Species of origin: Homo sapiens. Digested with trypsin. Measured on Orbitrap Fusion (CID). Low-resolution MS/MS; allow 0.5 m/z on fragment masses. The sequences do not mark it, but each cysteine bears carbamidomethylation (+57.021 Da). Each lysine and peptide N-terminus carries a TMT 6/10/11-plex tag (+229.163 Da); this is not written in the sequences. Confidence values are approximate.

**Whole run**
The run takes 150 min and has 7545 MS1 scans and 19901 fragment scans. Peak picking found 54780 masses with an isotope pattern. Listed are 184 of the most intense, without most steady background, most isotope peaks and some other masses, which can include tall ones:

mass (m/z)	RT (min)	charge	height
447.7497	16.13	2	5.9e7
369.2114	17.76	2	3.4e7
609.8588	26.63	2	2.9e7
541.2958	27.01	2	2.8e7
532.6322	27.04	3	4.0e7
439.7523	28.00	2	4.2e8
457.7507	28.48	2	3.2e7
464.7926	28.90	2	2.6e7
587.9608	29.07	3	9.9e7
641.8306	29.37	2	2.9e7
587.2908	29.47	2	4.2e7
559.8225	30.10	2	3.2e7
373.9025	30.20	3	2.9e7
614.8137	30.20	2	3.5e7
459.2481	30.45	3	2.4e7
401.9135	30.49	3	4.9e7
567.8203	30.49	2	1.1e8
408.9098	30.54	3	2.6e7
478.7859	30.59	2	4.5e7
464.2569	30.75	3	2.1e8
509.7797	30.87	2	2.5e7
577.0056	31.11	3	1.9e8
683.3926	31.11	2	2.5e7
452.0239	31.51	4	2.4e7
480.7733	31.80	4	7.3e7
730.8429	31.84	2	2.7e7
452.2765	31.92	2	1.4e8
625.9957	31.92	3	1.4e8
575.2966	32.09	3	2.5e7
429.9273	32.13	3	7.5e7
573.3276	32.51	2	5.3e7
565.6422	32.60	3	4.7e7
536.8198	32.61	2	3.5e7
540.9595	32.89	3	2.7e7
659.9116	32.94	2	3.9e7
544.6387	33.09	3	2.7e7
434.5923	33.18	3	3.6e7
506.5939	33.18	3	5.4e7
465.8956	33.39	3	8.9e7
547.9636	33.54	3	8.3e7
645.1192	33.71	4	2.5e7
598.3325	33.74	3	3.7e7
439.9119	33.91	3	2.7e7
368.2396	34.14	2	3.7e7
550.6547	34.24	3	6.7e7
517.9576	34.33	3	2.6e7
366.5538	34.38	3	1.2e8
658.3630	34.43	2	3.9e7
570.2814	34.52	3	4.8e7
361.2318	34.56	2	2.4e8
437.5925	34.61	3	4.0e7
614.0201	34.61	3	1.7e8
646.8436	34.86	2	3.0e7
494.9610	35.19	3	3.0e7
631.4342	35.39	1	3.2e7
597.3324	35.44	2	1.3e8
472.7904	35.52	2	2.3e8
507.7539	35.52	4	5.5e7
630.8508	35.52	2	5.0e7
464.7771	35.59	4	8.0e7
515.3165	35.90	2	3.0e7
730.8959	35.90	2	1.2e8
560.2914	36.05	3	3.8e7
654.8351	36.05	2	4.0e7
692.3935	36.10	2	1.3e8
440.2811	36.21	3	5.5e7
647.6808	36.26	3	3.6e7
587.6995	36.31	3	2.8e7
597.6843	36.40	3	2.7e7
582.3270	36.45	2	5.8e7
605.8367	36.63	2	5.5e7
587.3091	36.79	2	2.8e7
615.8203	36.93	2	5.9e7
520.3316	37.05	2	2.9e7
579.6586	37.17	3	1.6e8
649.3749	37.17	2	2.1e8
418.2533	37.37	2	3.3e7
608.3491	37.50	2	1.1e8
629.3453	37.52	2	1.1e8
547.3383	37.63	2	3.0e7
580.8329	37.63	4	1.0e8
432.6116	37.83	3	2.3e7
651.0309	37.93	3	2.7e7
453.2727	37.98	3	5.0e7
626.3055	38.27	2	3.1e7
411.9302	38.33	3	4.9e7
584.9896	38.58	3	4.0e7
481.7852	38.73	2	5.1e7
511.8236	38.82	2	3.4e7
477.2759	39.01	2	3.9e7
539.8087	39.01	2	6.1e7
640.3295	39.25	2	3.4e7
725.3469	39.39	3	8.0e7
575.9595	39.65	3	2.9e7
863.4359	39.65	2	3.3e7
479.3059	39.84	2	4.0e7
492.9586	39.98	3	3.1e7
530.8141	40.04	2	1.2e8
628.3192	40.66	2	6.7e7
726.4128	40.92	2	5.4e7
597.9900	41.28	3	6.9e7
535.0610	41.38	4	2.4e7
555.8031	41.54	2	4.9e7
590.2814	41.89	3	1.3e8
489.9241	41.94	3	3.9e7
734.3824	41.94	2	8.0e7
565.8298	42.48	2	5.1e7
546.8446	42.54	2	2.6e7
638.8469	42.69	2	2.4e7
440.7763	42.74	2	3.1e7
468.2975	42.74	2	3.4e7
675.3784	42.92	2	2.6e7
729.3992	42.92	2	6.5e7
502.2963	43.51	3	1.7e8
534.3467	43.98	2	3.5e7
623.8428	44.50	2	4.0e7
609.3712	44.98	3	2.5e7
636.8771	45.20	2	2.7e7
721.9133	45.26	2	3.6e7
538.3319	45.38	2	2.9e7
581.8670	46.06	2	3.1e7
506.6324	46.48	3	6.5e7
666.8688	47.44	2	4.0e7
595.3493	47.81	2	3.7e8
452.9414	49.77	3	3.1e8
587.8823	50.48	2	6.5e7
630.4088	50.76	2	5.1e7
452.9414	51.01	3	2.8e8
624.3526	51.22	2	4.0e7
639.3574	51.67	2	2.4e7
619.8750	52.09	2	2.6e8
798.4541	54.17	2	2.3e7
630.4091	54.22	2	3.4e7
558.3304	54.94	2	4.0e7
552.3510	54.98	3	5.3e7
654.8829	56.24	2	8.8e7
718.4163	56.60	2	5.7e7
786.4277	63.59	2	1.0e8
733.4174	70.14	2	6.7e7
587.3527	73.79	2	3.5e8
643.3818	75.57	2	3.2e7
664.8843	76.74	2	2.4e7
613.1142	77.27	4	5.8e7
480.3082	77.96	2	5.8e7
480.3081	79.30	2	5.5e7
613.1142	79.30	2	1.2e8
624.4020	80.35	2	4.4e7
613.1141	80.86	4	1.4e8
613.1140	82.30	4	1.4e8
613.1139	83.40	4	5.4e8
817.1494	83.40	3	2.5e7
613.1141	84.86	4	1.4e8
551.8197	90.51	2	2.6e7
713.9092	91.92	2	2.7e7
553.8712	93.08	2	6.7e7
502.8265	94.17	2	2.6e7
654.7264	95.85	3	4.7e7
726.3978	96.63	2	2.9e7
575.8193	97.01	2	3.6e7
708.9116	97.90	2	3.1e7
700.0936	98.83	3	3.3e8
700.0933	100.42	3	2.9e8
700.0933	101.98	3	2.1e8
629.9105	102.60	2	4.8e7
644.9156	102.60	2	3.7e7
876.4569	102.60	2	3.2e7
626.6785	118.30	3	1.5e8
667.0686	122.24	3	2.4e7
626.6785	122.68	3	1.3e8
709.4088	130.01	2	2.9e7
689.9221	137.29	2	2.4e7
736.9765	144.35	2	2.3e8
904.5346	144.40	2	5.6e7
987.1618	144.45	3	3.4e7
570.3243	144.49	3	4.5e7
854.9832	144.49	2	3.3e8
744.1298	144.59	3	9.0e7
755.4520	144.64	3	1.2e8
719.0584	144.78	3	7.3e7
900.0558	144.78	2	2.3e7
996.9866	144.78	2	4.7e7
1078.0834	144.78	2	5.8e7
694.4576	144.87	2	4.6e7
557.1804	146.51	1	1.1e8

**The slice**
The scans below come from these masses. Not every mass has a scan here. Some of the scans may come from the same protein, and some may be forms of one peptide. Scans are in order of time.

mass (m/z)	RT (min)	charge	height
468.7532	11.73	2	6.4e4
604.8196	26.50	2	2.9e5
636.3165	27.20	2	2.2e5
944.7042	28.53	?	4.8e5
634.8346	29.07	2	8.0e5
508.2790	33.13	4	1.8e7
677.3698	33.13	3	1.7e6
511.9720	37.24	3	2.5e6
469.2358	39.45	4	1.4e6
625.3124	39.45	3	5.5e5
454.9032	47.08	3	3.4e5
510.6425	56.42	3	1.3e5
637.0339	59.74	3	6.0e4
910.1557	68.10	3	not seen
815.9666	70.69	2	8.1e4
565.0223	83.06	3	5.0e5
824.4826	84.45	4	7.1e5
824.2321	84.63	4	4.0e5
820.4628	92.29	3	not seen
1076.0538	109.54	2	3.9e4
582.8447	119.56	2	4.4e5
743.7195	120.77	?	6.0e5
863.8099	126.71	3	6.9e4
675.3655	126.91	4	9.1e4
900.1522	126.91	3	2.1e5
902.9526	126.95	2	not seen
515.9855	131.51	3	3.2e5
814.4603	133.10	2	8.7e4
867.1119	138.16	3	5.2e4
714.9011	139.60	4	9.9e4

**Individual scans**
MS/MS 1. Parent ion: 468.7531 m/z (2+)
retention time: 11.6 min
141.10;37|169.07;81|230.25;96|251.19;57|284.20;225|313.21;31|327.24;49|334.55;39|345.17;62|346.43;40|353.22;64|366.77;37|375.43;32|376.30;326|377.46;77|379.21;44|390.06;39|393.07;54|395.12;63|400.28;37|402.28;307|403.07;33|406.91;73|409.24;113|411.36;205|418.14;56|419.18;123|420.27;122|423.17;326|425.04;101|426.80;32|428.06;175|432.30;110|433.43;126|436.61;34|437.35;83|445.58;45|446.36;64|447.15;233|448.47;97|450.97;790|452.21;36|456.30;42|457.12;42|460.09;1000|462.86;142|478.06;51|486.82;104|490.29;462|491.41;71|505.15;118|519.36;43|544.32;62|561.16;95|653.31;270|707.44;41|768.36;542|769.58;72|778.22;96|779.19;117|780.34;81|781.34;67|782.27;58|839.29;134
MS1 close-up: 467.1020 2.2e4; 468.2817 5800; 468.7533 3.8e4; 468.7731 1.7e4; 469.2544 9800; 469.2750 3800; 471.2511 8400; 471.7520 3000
Proposed peptides: unknown

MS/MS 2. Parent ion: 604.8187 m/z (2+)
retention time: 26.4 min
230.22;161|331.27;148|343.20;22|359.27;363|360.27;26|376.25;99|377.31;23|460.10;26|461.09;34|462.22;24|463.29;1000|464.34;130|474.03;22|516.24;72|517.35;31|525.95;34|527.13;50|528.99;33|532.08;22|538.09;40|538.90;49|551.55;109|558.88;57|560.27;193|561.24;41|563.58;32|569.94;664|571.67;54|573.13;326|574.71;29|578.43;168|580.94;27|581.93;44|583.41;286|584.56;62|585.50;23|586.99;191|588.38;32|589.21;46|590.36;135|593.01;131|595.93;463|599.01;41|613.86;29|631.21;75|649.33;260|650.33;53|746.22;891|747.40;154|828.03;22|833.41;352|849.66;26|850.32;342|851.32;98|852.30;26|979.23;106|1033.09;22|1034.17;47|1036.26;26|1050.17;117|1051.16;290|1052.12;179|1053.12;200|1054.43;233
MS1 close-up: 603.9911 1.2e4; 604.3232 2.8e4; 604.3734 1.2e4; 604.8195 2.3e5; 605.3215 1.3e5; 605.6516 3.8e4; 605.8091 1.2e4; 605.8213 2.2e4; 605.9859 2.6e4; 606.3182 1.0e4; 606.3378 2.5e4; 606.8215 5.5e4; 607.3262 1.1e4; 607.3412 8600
Proposed peptides:
- EMSSWIAR, uncertain, 55%
- TWLDSMAR, outside chance, 15%
The fragments do not clearly separate these candidates.
What each peak is for the first candidate: y7 = 850.32; a1 = 331.27; y3 or b1 = 359.27; precursor-18(2+) = 595.93; y7 13C = 851.32

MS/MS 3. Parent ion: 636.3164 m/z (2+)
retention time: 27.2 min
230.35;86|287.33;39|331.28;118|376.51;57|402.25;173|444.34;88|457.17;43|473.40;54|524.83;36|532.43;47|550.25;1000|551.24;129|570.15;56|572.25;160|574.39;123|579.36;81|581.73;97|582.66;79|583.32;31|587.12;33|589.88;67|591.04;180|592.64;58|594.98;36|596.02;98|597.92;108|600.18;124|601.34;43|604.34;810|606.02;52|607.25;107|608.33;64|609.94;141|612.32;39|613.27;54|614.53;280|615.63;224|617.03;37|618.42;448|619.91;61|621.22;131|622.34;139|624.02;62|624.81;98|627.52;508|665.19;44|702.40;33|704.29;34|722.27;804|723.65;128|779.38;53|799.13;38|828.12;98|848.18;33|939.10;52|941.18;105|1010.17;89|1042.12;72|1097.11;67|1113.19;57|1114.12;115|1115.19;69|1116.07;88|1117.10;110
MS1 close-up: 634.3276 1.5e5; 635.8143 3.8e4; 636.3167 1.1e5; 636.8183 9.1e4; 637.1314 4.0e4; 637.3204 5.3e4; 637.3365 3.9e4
Proposed peptides:
- TLYDGCASR, secure, 99%
What each peak is: y5 = 550.25; y6 = 665.19; y7 = 828.12; y8 = 941.18; b1 = 331.28; b2 = 444.34; b3 = 607.25; b4 = 722.27; b5 = 779.38; b7 = 1010.17; b4-18 = 704.29; a3 = 579.36; precursor-18(2+) = 627.52; y5 13C = 551.24

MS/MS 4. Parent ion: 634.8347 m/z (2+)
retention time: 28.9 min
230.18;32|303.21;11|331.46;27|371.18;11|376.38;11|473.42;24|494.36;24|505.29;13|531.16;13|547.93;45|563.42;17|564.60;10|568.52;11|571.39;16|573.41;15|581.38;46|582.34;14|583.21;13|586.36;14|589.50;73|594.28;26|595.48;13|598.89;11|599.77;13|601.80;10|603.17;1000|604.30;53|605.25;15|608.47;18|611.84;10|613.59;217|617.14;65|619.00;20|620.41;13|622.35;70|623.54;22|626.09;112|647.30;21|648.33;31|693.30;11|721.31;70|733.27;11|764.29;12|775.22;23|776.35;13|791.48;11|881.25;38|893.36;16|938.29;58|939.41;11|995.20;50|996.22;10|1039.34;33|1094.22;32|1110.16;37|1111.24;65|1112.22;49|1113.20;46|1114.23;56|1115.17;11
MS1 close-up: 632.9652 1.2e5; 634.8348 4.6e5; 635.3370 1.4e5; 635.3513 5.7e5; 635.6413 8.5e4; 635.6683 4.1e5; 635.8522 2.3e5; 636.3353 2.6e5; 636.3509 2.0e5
Proposed peptides:
- TYQVCNVR, secure, 99%
What each peak is: y5 = 647.30; y6 = 775.22; y7 = 938.29; b2 = 494.36; b3 = 622.35; b4 = 721.31; b5 = 881.25; b6 = 995.20; b7 = 1094.22; a3 = 594.28; b3 13C = 623.54; y6 13C = 776.35; y7 13C = 939.41; b6 13C = 996.22

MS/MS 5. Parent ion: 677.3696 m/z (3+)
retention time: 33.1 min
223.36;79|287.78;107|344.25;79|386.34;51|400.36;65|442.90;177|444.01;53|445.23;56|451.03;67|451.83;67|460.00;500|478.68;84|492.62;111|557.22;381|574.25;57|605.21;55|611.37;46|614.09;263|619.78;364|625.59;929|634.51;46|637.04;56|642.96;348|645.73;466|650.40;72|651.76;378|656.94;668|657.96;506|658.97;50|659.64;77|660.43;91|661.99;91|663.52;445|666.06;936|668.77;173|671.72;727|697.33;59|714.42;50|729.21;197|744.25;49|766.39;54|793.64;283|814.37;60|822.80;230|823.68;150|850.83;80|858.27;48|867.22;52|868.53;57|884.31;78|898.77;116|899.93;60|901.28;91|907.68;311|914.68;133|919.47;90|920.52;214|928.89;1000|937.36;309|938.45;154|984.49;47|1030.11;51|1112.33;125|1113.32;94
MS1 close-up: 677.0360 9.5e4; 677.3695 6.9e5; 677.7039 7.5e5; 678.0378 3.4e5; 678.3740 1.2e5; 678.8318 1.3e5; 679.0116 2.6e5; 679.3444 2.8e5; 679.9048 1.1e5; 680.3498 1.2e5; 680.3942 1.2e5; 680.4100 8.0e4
Proposed peptides:
- RLSQIGVENTEENRR, secure, 99%
What each peak is: y3 = 445.23; y3(2+) = 223.36; y4 = 574.25; y4(2+) = 287.78; y7(2+) = 460.00; y13(2+) = 766.39; y14(2+) = 822.80; b1 = 386.34; b4 = 714.42; b6(2+) = 442.90; b7(2+) = 492.62; b8(2+) = 557.22; b9(2+) = 614.09; b11(2+) = 729.21; b12(2+) = 793.64; b13(2+) = 850.83; b14(2+) = 928.89; b14(3+) = 619.78; b4-17 = 697.33; b14-18(2+) = 919.47; precursor-18(3+) = 671.72

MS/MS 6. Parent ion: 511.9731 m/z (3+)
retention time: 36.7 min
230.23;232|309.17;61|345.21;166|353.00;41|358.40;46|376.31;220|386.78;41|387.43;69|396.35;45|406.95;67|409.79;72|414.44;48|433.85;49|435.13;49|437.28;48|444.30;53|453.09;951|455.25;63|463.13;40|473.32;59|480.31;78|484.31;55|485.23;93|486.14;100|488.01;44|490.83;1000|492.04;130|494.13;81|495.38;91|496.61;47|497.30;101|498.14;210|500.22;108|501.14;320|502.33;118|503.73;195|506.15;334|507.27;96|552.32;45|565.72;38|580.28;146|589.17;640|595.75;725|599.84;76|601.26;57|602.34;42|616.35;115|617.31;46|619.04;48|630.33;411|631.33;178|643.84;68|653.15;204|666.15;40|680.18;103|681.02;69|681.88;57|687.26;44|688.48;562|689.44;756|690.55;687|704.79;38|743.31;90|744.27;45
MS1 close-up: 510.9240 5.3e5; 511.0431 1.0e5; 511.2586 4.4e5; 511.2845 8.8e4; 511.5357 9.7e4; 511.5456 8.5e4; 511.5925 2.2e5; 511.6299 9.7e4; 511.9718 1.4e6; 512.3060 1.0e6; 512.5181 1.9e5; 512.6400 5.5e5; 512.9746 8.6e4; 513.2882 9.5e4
Proposed peptides:
- N(+0.98)GVELSATRK, probable, 95%
What each peak is: y1 = 376.31; y5(2+) = 396.35; y6(2+) = 453.09; y9(2+) = 595.75; b1 = 345.21; b3 = 501.14; b4 = 630.33; b5 = 743.31; b9(2+) = 580.28; y3-17 = 616.35; b3-17 = 484.31; a3 = 473.32; precursor-18(3+) = 506.15; b3 13C = 502.33; y3-17 13C = 617.31; b4 13C = 631.33; b5 13C = 744.27

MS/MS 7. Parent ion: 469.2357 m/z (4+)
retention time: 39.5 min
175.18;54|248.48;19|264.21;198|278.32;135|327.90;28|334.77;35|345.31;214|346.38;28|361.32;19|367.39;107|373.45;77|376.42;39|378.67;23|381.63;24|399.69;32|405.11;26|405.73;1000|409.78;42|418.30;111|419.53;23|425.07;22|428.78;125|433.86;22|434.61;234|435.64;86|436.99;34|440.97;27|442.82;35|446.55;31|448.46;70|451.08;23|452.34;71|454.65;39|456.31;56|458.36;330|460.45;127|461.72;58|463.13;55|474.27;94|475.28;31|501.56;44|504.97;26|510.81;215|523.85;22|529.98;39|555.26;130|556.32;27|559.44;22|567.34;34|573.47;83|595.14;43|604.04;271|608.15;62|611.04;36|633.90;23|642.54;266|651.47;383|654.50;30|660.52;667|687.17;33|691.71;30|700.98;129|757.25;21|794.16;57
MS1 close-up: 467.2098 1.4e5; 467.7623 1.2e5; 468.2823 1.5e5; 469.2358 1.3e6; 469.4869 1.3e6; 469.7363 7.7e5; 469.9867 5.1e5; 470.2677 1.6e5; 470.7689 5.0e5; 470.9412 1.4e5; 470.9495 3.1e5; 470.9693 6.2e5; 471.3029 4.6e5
Proposed peptides:
- MGHLCRDDSVEGLR, secure, 99%
What each peak is: y1 = 175.18; y3 = 345.31; y4 = 474.27; y5 = 573.47; y10(2+) = 604.04; b1 = 361.32; b2 = 418.30; b3 = 555.26; b3(2+) = 278.32; b7(3+) = 367.39; b8(3+) = 405.73; b9(2+) = 651.47; b10(2+) = 700.98; b11(3+) = 510.81; y4-18 = 456.31; b9(3+) or y11-18(3+) = 434.61; b9-18(2+) or y6-18 = 642.54; y6 or y11(2+) = 660.52; y4 13C = 475.28; b3 13C = 556.32

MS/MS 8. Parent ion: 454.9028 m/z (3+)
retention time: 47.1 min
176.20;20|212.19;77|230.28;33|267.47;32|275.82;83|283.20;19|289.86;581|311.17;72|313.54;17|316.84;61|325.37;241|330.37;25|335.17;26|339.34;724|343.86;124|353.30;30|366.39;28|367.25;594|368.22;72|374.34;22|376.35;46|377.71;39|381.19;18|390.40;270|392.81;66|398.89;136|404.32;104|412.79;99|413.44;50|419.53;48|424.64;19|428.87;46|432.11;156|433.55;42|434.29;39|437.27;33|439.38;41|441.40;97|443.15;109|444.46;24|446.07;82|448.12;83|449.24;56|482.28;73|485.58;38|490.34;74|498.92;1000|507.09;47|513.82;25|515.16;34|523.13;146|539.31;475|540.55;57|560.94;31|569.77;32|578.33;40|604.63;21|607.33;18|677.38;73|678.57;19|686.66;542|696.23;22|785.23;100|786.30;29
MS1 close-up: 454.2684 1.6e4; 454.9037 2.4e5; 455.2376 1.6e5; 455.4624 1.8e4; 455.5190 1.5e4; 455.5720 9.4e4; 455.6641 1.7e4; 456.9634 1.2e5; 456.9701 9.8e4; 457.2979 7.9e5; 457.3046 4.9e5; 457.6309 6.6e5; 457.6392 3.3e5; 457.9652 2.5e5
Proposed peptides:
- HPNVFGFCR, secure, 99%
What each peak is: y2 = 335.17; y3 = 482.28; y4 = 539.31; y5(2+) = 343.86; y8(2+) = 498.92; b1 = 367.25; b3 = 578.33; b3(2+) = 289.86; b4 = 677.38; b5(2+) = 412.79; b6(2+) = 441.40; b4(2+) or a1 = 339.34; b1 13C = 368.22; b4 13C = 678.57

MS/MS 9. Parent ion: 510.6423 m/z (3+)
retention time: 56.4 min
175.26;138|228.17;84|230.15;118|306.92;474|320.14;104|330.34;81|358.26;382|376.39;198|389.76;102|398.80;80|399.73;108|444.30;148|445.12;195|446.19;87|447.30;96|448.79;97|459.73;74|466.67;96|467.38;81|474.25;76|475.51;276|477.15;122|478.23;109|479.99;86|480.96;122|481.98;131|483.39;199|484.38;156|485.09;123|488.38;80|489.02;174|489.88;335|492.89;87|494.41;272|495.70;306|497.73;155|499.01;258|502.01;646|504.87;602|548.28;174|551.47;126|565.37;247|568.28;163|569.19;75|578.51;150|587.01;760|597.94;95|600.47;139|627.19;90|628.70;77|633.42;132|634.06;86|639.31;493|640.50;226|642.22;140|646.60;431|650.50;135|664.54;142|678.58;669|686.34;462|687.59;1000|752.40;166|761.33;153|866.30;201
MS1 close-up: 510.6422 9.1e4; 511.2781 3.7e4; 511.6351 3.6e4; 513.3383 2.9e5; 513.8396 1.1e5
Proposed peptides:
- QPLALNVAYRR, secure, 99%
What each peak is: y3 = 494.41; y4 = 565.37; y6(2+) = 389.76; y8(2+) = 481.98; y10(2+) = 587.01; b1 = 358.26; b3 = 568.28; b4 = 639.31; b5 = 752.40; b7(2+) = 483.39; b9(2+) = 600.47; b10(2+) = 678.58; y3-17 = 477.15; b7-18(2+) = 474.25; precursor-18(3+) = 504.87; b3 13C = 569.19; b4 13C = 640.50

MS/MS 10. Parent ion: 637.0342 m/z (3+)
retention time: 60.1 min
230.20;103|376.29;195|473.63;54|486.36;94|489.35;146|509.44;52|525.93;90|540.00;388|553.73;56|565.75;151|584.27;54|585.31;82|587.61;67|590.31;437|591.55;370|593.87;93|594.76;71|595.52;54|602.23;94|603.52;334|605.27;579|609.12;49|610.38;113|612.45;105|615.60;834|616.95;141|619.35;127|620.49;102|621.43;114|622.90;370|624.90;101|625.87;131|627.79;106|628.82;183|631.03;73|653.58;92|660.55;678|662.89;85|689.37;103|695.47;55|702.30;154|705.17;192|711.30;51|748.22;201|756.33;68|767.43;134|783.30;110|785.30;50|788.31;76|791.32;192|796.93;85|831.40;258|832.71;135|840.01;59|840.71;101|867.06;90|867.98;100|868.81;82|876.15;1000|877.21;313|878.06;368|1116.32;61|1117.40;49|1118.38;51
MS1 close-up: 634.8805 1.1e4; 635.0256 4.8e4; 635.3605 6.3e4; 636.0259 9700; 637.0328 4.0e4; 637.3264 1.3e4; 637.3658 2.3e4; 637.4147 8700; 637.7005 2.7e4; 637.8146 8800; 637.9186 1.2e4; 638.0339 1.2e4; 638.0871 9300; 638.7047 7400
Proposed peptides:
- NMDMKPGSTLK, secure, 99%
What each peak is: y1 = 376.29; y2 = 489.35; y6 = 831.40; y10(2+) = 783.30; b5(2+) = 540.00; b7(2+) = 616.95; b10(2+) = 767.43; b3 or y3 = 590.31; y8(2+) or b8(2+) = 660.55; precursor-18(3+) = 631.03

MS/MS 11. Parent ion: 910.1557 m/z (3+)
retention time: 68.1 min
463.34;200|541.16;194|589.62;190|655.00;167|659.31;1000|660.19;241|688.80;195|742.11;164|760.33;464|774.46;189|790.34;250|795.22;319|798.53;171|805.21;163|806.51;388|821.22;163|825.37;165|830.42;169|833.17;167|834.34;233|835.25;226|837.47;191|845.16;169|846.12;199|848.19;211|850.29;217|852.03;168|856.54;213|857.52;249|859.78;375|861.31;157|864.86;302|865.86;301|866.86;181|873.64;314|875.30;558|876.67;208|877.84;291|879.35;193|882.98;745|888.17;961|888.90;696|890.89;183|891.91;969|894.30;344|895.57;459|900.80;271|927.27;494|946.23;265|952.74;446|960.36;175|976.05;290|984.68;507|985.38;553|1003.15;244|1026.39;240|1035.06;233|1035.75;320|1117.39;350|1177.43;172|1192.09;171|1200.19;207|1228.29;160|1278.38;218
Proposed peptides:
- KGSMISVM(+15.99)SSEGNADTPVSK, uncertain, 50%
- KGSM(+15.99)ISVMSSEGNADTPVSK, uncertain, 45%
The peaks do not settle the modification site.
What each peak is for the first candidate: y2 = 463.34; y4 = 659.31; y5 = 760.33; y6 = 875.30; y7 = 946.23; y9 = 1117.39; b8(2+) = 655.00; b11(2+) = 806.51; b13(2+) = 891.91; b14(2+) = 927.27; b15(2+) = 985.38; b16(2+) = 1035.75; b19(2+) = 1177.43; b13-18(2+) = 882.98; b15-18(2+) = 976.05; b16-18(2+) = 1026.39; y4 13C = 660.19

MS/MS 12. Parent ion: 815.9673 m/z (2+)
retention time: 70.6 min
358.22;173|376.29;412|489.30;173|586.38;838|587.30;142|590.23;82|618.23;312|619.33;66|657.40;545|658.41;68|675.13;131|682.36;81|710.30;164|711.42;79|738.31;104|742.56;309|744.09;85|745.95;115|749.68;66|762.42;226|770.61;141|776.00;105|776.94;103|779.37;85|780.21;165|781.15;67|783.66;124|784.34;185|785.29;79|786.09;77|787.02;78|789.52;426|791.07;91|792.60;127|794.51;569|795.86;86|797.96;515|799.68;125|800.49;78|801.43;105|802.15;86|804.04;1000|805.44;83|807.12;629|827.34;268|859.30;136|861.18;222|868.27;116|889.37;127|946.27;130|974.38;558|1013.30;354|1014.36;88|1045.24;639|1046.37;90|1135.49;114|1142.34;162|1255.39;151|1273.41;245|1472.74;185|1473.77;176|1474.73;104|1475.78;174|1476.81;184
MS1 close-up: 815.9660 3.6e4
Proposed peptides:
- QMEGEGIAPIK, secure, 99%
What each peak is: y1 = 376.29; y3 = 586.38; y4 = 657.40; y5 = 770.61; y6 = 827.34; y8 = 1013.30; y10 = 1273.41; b3 = 618.23; b4 = 675.13; b5 = 804.04; b6 = 861.18; b7 = 974.38; b8 = 1045.24; b10 = 1255.39; b5-17 = 787.02; a3 = 590.23; b1 or y1-18 = 358.22; y2 or b2 = 489.30; b9 or y9 = 1142.34; precursor-18(2+) = 807.12; y3 13C = 587.30; b3 13C = 619.33; y8 13C = 1014.36; b8 13C = 1046.37

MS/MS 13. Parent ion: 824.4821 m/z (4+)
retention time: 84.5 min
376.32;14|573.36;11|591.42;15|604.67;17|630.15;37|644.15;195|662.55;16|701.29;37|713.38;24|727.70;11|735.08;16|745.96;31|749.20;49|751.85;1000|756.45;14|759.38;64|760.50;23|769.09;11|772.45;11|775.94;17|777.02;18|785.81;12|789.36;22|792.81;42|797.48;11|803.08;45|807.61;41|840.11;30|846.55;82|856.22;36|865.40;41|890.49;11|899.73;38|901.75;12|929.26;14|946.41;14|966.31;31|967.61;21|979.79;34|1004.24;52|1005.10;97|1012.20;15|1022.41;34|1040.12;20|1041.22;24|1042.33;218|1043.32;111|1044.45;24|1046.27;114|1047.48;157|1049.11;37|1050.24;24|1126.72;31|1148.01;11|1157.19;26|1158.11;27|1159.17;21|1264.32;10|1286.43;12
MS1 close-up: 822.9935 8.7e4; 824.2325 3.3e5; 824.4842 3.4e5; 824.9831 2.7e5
Proposed peptides:
- QSQQPMKPISPVKDPVSPASQK via the M+1 peak, secure, 99%
What each peak is: y5 = 759.38; y6 = 846.55; y8 = 1042.33; y11(2+) = 807.61; y12(2+) = 856.22; y13(2+) = 899.73; b4 = 701.29; b14(2+) = 1126.72; b14(3+) = 751.85; b7(2+) or y4-18 = 644.15; y5 13C = 760.50; y8 13C = 1043.32

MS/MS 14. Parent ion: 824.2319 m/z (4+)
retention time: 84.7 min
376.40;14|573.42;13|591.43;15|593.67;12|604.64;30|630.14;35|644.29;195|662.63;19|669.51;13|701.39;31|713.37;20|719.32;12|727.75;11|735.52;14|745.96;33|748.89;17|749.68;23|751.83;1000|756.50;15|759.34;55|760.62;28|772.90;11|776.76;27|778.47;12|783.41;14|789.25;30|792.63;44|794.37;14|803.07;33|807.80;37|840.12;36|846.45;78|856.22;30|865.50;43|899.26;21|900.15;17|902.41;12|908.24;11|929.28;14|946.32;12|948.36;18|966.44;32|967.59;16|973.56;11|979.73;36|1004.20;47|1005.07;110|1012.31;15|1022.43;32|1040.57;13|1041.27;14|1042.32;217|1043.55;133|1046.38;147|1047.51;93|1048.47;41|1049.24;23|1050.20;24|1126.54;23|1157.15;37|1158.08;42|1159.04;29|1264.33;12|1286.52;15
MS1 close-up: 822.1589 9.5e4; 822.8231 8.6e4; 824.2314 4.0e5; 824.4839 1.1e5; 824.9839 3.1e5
Proposed peptides:
- QSQQPMKPISPVKDPVSPASQK, secure, 99%
What each peak is: y5 = 759.34; y6 = 846.45; y8 = 1042.32; y12(2+) = 856.22; y15(2+) = 1005.07; y16(3+) = 789.25; y21(3+) = 979.73; b4 = 701.39; b10(2+) = 792.63; b14(2+) = 1126.54; b14(3+) = 751.83; y4-18 or b7(2+) = 644.29

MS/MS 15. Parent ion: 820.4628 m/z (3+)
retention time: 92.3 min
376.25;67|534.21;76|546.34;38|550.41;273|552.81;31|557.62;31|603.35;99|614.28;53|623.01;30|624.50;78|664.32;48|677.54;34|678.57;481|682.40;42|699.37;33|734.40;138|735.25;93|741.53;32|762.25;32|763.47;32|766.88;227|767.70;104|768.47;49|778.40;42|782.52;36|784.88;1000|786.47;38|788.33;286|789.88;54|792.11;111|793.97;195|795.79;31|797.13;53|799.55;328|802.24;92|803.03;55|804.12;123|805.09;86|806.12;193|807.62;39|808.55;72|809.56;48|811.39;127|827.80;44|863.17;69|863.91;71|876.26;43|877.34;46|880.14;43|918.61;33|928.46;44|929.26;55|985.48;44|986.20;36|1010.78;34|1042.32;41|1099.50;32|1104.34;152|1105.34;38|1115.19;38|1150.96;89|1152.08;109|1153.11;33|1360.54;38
Proposed peptides:
- GSKPVGDGAQPMAAMGGLK, secure, 99%
What each peak is: y1 = 376.25; y3 = 546.34; y4 = 603.35; y5 = 734.40; y7 = 876.26; y9 = 1104.34; y9(2+) = 552.81; y12 = 1360.54; y14(2+) = 766.88; b7 = 1099.50; b7(2+) = 550.41; b9(2+) = 614.28; b10(2+) = 678.57; b12(2+) = 792.11; b13(2+) = 827.80; y6-17 = 788.33; b4-17 = 811.39; y9 13C = 1105.34

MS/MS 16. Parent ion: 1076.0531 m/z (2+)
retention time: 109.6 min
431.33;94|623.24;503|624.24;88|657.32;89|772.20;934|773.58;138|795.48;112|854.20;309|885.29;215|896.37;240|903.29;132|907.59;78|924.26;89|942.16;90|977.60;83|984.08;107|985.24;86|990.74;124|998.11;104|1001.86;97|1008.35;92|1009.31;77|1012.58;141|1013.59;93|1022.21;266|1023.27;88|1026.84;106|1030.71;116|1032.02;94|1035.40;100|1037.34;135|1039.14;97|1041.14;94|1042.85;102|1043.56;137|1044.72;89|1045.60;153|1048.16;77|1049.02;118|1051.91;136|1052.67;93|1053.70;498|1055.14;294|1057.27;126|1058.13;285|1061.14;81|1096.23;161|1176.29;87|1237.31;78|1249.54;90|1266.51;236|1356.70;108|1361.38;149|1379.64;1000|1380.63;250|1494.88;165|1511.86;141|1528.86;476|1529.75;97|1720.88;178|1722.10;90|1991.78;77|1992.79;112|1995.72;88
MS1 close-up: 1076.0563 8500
Proposed peptides:
- NSPEDLGLSLTGDSCK, secure, 99%
What each peak is: y3 = 623.24; y5 = 795.48; y6 = 896.37; y8 = 1096.23; y10 = 1266.51; y11 = 1379.64; y12 = 1494.88; y14 = 1720.88; b2 = 431.33; b4 = 657.32; b5 = 772.20; b6 = 885.29; b7 = 942.16; b11 = 1356.70; b13 = 1528.86; y10-17 = 1249.54; b7-18 = 924.26; b8-18 = 1037.34; b10-18 = 1237.31; y3 13C = 624.24; y11 13C = 1380.63; b13 13C = 1529.75

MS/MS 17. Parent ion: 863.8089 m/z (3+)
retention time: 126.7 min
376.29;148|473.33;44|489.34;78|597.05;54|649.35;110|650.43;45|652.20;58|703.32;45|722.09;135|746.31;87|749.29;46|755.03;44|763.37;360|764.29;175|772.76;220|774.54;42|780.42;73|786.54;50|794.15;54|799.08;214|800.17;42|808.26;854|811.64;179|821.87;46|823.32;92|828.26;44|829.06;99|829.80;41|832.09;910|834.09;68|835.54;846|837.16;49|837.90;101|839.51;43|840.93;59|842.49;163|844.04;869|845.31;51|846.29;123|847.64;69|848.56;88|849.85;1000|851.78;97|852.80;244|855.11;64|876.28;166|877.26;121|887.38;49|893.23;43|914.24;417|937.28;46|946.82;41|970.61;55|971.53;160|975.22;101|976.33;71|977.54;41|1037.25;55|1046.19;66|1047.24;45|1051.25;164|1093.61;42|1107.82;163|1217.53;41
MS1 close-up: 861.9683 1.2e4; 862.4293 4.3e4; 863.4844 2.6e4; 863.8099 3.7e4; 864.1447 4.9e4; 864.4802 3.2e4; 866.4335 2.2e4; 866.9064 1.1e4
Proposed peptides:
- RTYTSVGPTYSTAVLNCLK, secure, 99%
What each peak is: y1 = 376.29; y2 = 489.34; y3 = 649.35; y4 = 763.37; y16(2+) = 970.61; b9(2+) = 597.05; b11(2+) = 722.09; b12(2+) = 772.76; b13(2+) = 808.26; b15(2+) = 914.24; b17(2+) = 1051.25; b18(2+) = 1107.82; y4-17 = 746.31; b14-18(2+) = 848.56; y5 or y14(2+) = 876.28; y4 13C = 764.29

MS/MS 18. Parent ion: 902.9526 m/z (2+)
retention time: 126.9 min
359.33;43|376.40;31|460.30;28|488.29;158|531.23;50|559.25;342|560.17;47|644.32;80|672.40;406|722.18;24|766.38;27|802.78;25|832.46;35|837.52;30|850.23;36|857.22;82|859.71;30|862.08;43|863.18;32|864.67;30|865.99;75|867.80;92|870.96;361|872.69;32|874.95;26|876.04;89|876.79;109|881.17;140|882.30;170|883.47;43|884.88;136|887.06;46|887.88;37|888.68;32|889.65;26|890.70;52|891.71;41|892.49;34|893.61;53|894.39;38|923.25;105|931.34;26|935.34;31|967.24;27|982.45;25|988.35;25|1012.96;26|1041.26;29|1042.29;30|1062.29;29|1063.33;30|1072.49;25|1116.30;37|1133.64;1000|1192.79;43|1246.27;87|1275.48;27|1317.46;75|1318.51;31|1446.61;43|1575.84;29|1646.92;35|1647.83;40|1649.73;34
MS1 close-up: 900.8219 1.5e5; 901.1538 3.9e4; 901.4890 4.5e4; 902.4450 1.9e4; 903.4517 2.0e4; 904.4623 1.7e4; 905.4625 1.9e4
Proposed peptides:
- EEAIPLPCMCVTR, probable, 90%
What each peak is: y7 = 923.25; y9 = 1133.64; y10 = 1246.27; y11 = 1317.46; y12 = 1446.61; b1 = 359.33; b2 = 488.29; b3 = 559.25; b4 = 672.40; b6 = 882.30; a2 = 460.30; a3 = 531.23; a4 = 644.32; b3 13C = 560.17; b6 13C = 883.47; y11 13C = 1318.51

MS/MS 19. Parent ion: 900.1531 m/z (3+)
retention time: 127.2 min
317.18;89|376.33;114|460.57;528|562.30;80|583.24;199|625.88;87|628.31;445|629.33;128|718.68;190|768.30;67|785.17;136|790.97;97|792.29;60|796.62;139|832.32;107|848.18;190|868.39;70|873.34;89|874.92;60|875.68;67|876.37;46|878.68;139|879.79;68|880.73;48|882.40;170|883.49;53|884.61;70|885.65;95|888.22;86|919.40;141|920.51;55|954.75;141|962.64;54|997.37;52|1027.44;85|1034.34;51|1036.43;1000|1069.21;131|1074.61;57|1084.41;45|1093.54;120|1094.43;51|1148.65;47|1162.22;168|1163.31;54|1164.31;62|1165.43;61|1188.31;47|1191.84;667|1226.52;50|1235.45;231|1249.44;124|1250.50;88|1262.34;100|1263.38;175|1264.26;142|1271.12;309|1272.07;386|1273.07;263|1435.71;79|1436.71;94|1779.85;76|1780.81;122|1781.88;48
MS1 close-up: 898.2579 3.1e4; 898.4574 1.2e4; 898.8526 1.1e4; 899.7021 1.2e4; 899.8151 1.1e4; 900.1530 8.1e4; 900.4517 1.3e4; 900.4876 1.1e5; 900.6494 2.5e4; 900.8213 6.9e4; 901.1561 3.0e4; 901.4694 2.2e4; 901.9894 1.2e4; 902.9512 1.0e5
Proposed peptides:
- SPVDYGTSAGVWSQDKWK, secure, 99%
What each peak is: y1 = 376.33; y2 = 562.30; y3 = 919.40; y3(2+) = 460.57; y4 = 1034.34; y6 = 1249.44; y7 = 1435.71; y7(2+) = 718.68; y9(2+) = 796.62; y10(2+) = 832.32; y11(2+) = 875.68; y13(2+) = 954.75; y15(2+) = 1093.54; y17(2+) = 1191.84; b1 = 317.18; b4 = 628.31; b5 = 790.97; b6 = 848.18; b10 = 1164.31; b10(2+) = 583.24; b11 = 1263.38; b15 = 1779.85; b16(2+) = 1069.21; y15-18(2+) = 1084.41; y14-17(2+) or y14-18(2+) = 1027.44; b8 or y14(2+) = 1036.43; b17(2+) or y5 = 1162.22; b4 13C = 629.33; y3 13C = 920.51; y6 13C = 1250.50; b11 13C = 1264.26

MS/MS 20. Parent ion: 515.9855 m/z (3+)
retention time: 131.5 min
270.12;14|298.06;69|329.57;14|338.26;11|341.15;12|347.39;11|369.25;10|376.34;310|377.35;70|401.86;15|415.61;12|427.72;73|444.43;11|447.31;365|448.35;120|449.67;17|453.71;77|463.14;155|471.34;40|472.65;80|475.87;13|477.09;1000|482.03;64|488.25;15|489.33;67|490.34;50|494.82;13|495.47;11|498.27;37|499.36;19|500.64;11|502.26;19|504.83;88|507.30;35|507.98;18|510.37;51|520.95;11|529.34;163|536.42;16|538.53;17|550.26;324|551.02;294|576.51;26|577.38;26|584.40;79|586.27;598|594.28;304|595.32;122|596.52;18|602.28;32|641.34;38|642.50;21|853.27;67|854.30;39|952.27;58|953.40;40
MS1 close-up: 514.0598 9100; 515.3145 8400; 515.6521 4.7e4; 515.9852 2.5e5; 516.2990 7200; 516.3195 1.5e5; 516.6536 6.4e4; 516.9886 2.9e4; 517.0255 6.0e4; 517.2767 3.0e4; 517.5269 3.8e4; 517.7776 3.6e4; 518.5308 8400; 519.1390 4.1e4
Proposed peptides:
- AAVIGPDVFAK, secure, 99%
What each peak is: y1 = 376.34; y2 = 447.31; y3 = 594.28; y7(2+) = 482.03; b3 = 471.34; b4 = 584.40; b5 = 641.34; b8(2+) = 477.09; b9(2+) = 550.26; b10(2+) = 586.27; y7-18(2+) = 472.65; y8-18(2+) = 529.34; y1 13C = 377.35; y2 13C = 448.35; y3 13C = 595.32; b5 13C = 642.50

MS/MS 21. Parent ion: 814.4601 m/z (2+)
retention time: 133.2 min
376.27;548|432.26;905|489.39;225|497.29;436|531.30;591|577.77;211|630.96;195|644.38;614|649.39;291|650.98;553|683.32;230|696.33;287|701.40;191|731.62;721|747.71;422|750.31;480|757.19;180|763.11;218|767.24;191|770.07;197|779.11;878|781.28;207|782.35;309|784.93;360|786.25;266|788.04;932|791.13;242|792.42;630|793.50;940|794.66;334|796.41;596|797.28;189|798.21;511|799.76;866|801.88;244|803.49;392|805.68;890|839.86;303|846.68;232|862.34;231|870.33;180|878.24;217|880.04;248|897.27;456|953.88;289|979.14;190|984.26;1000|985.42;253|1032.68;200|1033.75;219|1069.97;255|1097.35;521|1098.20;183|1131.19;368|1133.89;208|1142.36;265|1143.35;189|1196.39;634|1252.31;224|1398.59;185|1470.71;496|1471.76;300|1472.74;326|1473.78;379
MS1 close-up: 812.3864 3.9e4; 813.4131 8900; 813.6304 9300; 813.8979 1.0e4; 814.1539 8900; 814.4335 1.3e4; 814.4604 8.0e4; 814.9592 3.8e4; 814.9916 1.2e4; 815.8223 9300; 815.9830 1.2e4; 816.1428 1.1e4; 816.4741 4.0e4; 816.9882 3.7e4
Proposed peptides:
- SDVISFTCLK, secure, 99%
What each peak is: y1 = 376.27; y2 = 489.39; y3 = 649.39; y4 = 750.31; y5 = 897.27; y6 = 984.26; y7 = 1097.35; y8 = 1196.39; b2 = 432.26; b3 = 531.30; b4 = 644.38; b6 = 878.24; precursor-18(2+) = 805.68; y6 13C = 985.42; y7 13C = 1098.20

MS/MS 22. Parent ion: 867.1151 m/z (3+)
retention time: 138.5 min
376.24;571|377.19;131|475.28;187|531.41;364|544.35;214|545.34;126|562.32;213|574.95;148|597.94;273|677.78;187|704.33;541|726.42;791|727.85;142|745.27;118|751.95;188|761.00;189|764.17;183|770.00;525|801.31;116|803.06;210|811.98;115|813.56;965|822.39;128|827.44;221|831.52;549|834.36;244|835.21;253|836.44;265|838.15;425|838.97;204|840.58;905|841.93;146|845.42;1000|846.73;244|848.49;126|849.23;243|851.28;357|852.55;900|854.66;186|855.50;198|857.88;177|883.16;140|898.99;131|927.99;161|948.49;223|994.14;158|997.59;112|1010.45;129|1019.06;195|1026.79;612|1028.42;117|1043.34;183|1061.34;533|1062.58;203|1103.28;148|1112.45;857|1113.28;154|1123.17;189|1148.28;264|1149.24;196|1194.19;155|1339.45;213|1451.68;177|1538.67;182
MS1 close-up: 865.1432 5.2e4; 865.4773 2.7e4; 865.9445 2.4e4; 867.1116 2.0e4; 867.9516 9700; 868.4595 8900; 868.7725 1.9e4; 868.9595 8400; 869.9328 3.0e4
Proposed peptides:
- QSSMTVMEAQESPLFNN(+0.98)VK, uncertain, 60%
- QSSMTVMEAQESPLFN(+0.98)NVK, outside chance, 30%
The peaks do not settle the modification site.
What each peak is for the first candidate: y1 = 376.24; y2 = 475.28; y4 = 704.33; y5 = 851.28; y7 = 1061.34; y7(2+) = 531.41; y8 = 1148.28; y8(2+) = 574.95; b5 = 764.17; b7 = 994.14; b8 = 1123.17; b9(2+) = 597.94; b11 = 1451.68; b11(2+) = 726.42; b12 = 1538.67; b12(2+) = 770.00; b15(2+) = 948.49; b18(2+) = 1112.45; y5-17 = 834.36; y1 13C = 377.19; y8 13C = 1149.24

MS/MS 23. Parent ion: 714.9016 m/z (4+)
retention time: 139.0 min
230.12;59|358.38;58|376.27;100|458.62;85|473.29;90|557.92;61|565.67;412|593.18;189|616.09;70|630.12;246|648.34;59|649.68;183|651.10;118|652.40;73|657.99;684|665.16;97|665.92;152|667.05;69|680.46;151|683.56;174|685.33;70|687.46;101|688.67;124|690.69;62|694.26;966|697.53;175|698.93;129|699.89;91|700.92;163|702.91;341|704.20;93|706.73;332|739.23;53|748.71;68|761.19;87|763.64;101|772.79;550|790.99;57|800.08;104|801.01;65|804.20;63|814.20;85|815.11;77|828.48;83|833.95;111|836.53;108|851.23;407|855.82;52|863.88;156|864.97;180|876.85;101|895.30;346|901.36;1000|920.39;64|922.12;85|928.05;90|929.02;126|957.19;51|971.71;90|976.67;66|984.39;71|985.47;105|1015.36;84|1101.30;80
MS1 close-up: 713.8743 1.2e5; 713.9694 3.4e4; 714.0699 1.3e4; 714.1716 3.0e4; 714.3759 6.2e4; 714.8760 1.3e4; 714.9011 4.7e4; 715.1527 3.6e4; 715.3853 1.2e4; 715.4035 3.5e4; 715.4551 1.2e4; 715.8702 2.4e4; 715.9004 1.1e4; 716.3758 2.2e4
Proposed peptides:
- QKLSVDEAVDVGLVNEELRER, secure, 99%
What each peak is: y7(2+) = 473.29; y14(2+) = 800.08; y16(2+) = 922.12; y17(2+) = 971.71; y18(2+) = 1015.36; y20(3+) = 833.95; b3 = 828.48; b4(2+) = 458.62; b6(2+) = 565.67; b7(2+) = 630.12; b10(2+) = 772.79; b20(3+) = 895.30; y5-17 = 685.33; y14-18(2+) = 790.99; b2-18 = 697.53; b10-18(2+) = 763.64; a2 = 687.46

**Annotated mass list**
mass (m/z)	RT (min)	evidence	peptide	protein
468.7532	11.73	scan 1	unknown	-
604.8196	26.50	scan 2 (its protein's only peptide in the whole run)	EMSSWIAR (uncertain)	PSD4, if the peptide is right (rests on one peptide)
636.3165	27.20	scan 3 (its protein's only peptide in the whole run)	TLYDGCASR	COL11A1 (rests on one peptide)
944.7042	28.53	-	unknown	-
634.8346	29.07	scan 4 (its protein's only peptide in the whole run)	TYQVCNVR	EPHB3 (rests on one peptide)
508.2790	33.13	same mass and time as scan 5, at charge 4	RLSQIGVENTEENRR	ALDOC
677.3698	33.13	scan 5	RLSQIGVENTEENRR	ALDOC
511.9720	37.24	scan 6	N(+0.98)GVELSATRK	NPTN
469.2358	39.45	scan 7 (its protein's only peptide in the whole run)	MGHLCRDDSVEGLR	VPS36 (rests on one peptide)
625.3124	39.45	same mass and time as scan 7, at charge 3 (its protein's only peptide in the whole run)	MGHLCRDDSVEGLR	VPS36 (rests on one peptide)
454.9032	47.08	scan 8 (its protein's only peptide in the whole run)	HPNVFGFCR	HRG (rests on one peptide)
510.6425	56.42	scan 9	QPLALNVAYRR	ILF2
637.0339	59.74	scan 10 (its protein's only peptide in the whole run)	NMDMKPGSTLK	LGALS2 (rests on one peptide)
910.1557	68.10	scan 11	KGSMISVM(+15.99)SSEGNADTPVSK (site uncertain)	NF1
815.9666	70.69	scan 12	QMEGEGIAPIK	GOLGB1
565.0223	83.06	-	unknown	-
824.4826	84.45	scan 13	QSQQPMKPISPVKDPVSPASQK via the M+1 peak	TP53BP1
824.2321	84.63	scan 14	QSQQPMKPISPVKDPVSPASQK	TP53BP1
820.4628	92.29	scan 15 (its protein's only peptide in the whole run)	GSKPVGDGAQPMAAMGGLK	TYK2 (rests on one peptide)
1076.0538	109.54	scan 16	NSPEDLGLSLTGDSCK	TP53BP1
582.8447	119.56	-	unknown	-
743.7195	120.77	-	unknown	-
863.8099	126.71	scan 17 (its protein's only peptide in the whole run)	RTYTSVGPTYSTAVLNCLK	PDE1B (rests on one peptide)
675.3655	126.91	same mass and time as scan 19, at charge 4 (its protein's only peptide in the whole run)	SPVDYGTSAGVWSQDKWK	YTHDF1 (rests on one peptide)
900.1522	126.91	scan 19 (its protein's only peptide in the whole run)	SPVDYGTSAGVWSQDKWK	YTHDF1 (rests on one peptide)
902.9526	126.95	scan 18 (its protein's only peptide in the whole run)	EEAIPLPCMCVTR	FBXO30 (rests on one peptide)
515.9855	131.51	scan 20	AAVIGPDVFAK	EPPK1
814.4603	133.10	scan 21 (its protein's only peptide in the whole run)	SDVISFTCLK	ADNP2 (rests on one peptide)
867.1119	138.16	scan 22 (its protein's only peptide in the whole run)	QSSMTVMEAQESPLFNN(+0.98)VK (site uncertain)	VPS25 (rests on one peptide)
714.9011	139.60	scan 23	QKLSVDEAVDVGLVNEELRER	EPPK1

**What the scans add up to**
- Scans 13, 14 and 16: 2 peptides of TP53-binding protein 1 (TP53BP1, Q12888). These scans cover residues 499-514 and 1085-1106 of its 1972 residues.
- Scans 20 and 23: 2 peptides of Epiplakin (EPPK1, P58107). These scans cover residues 670-680 and 1947-1967 of its 5088 residues.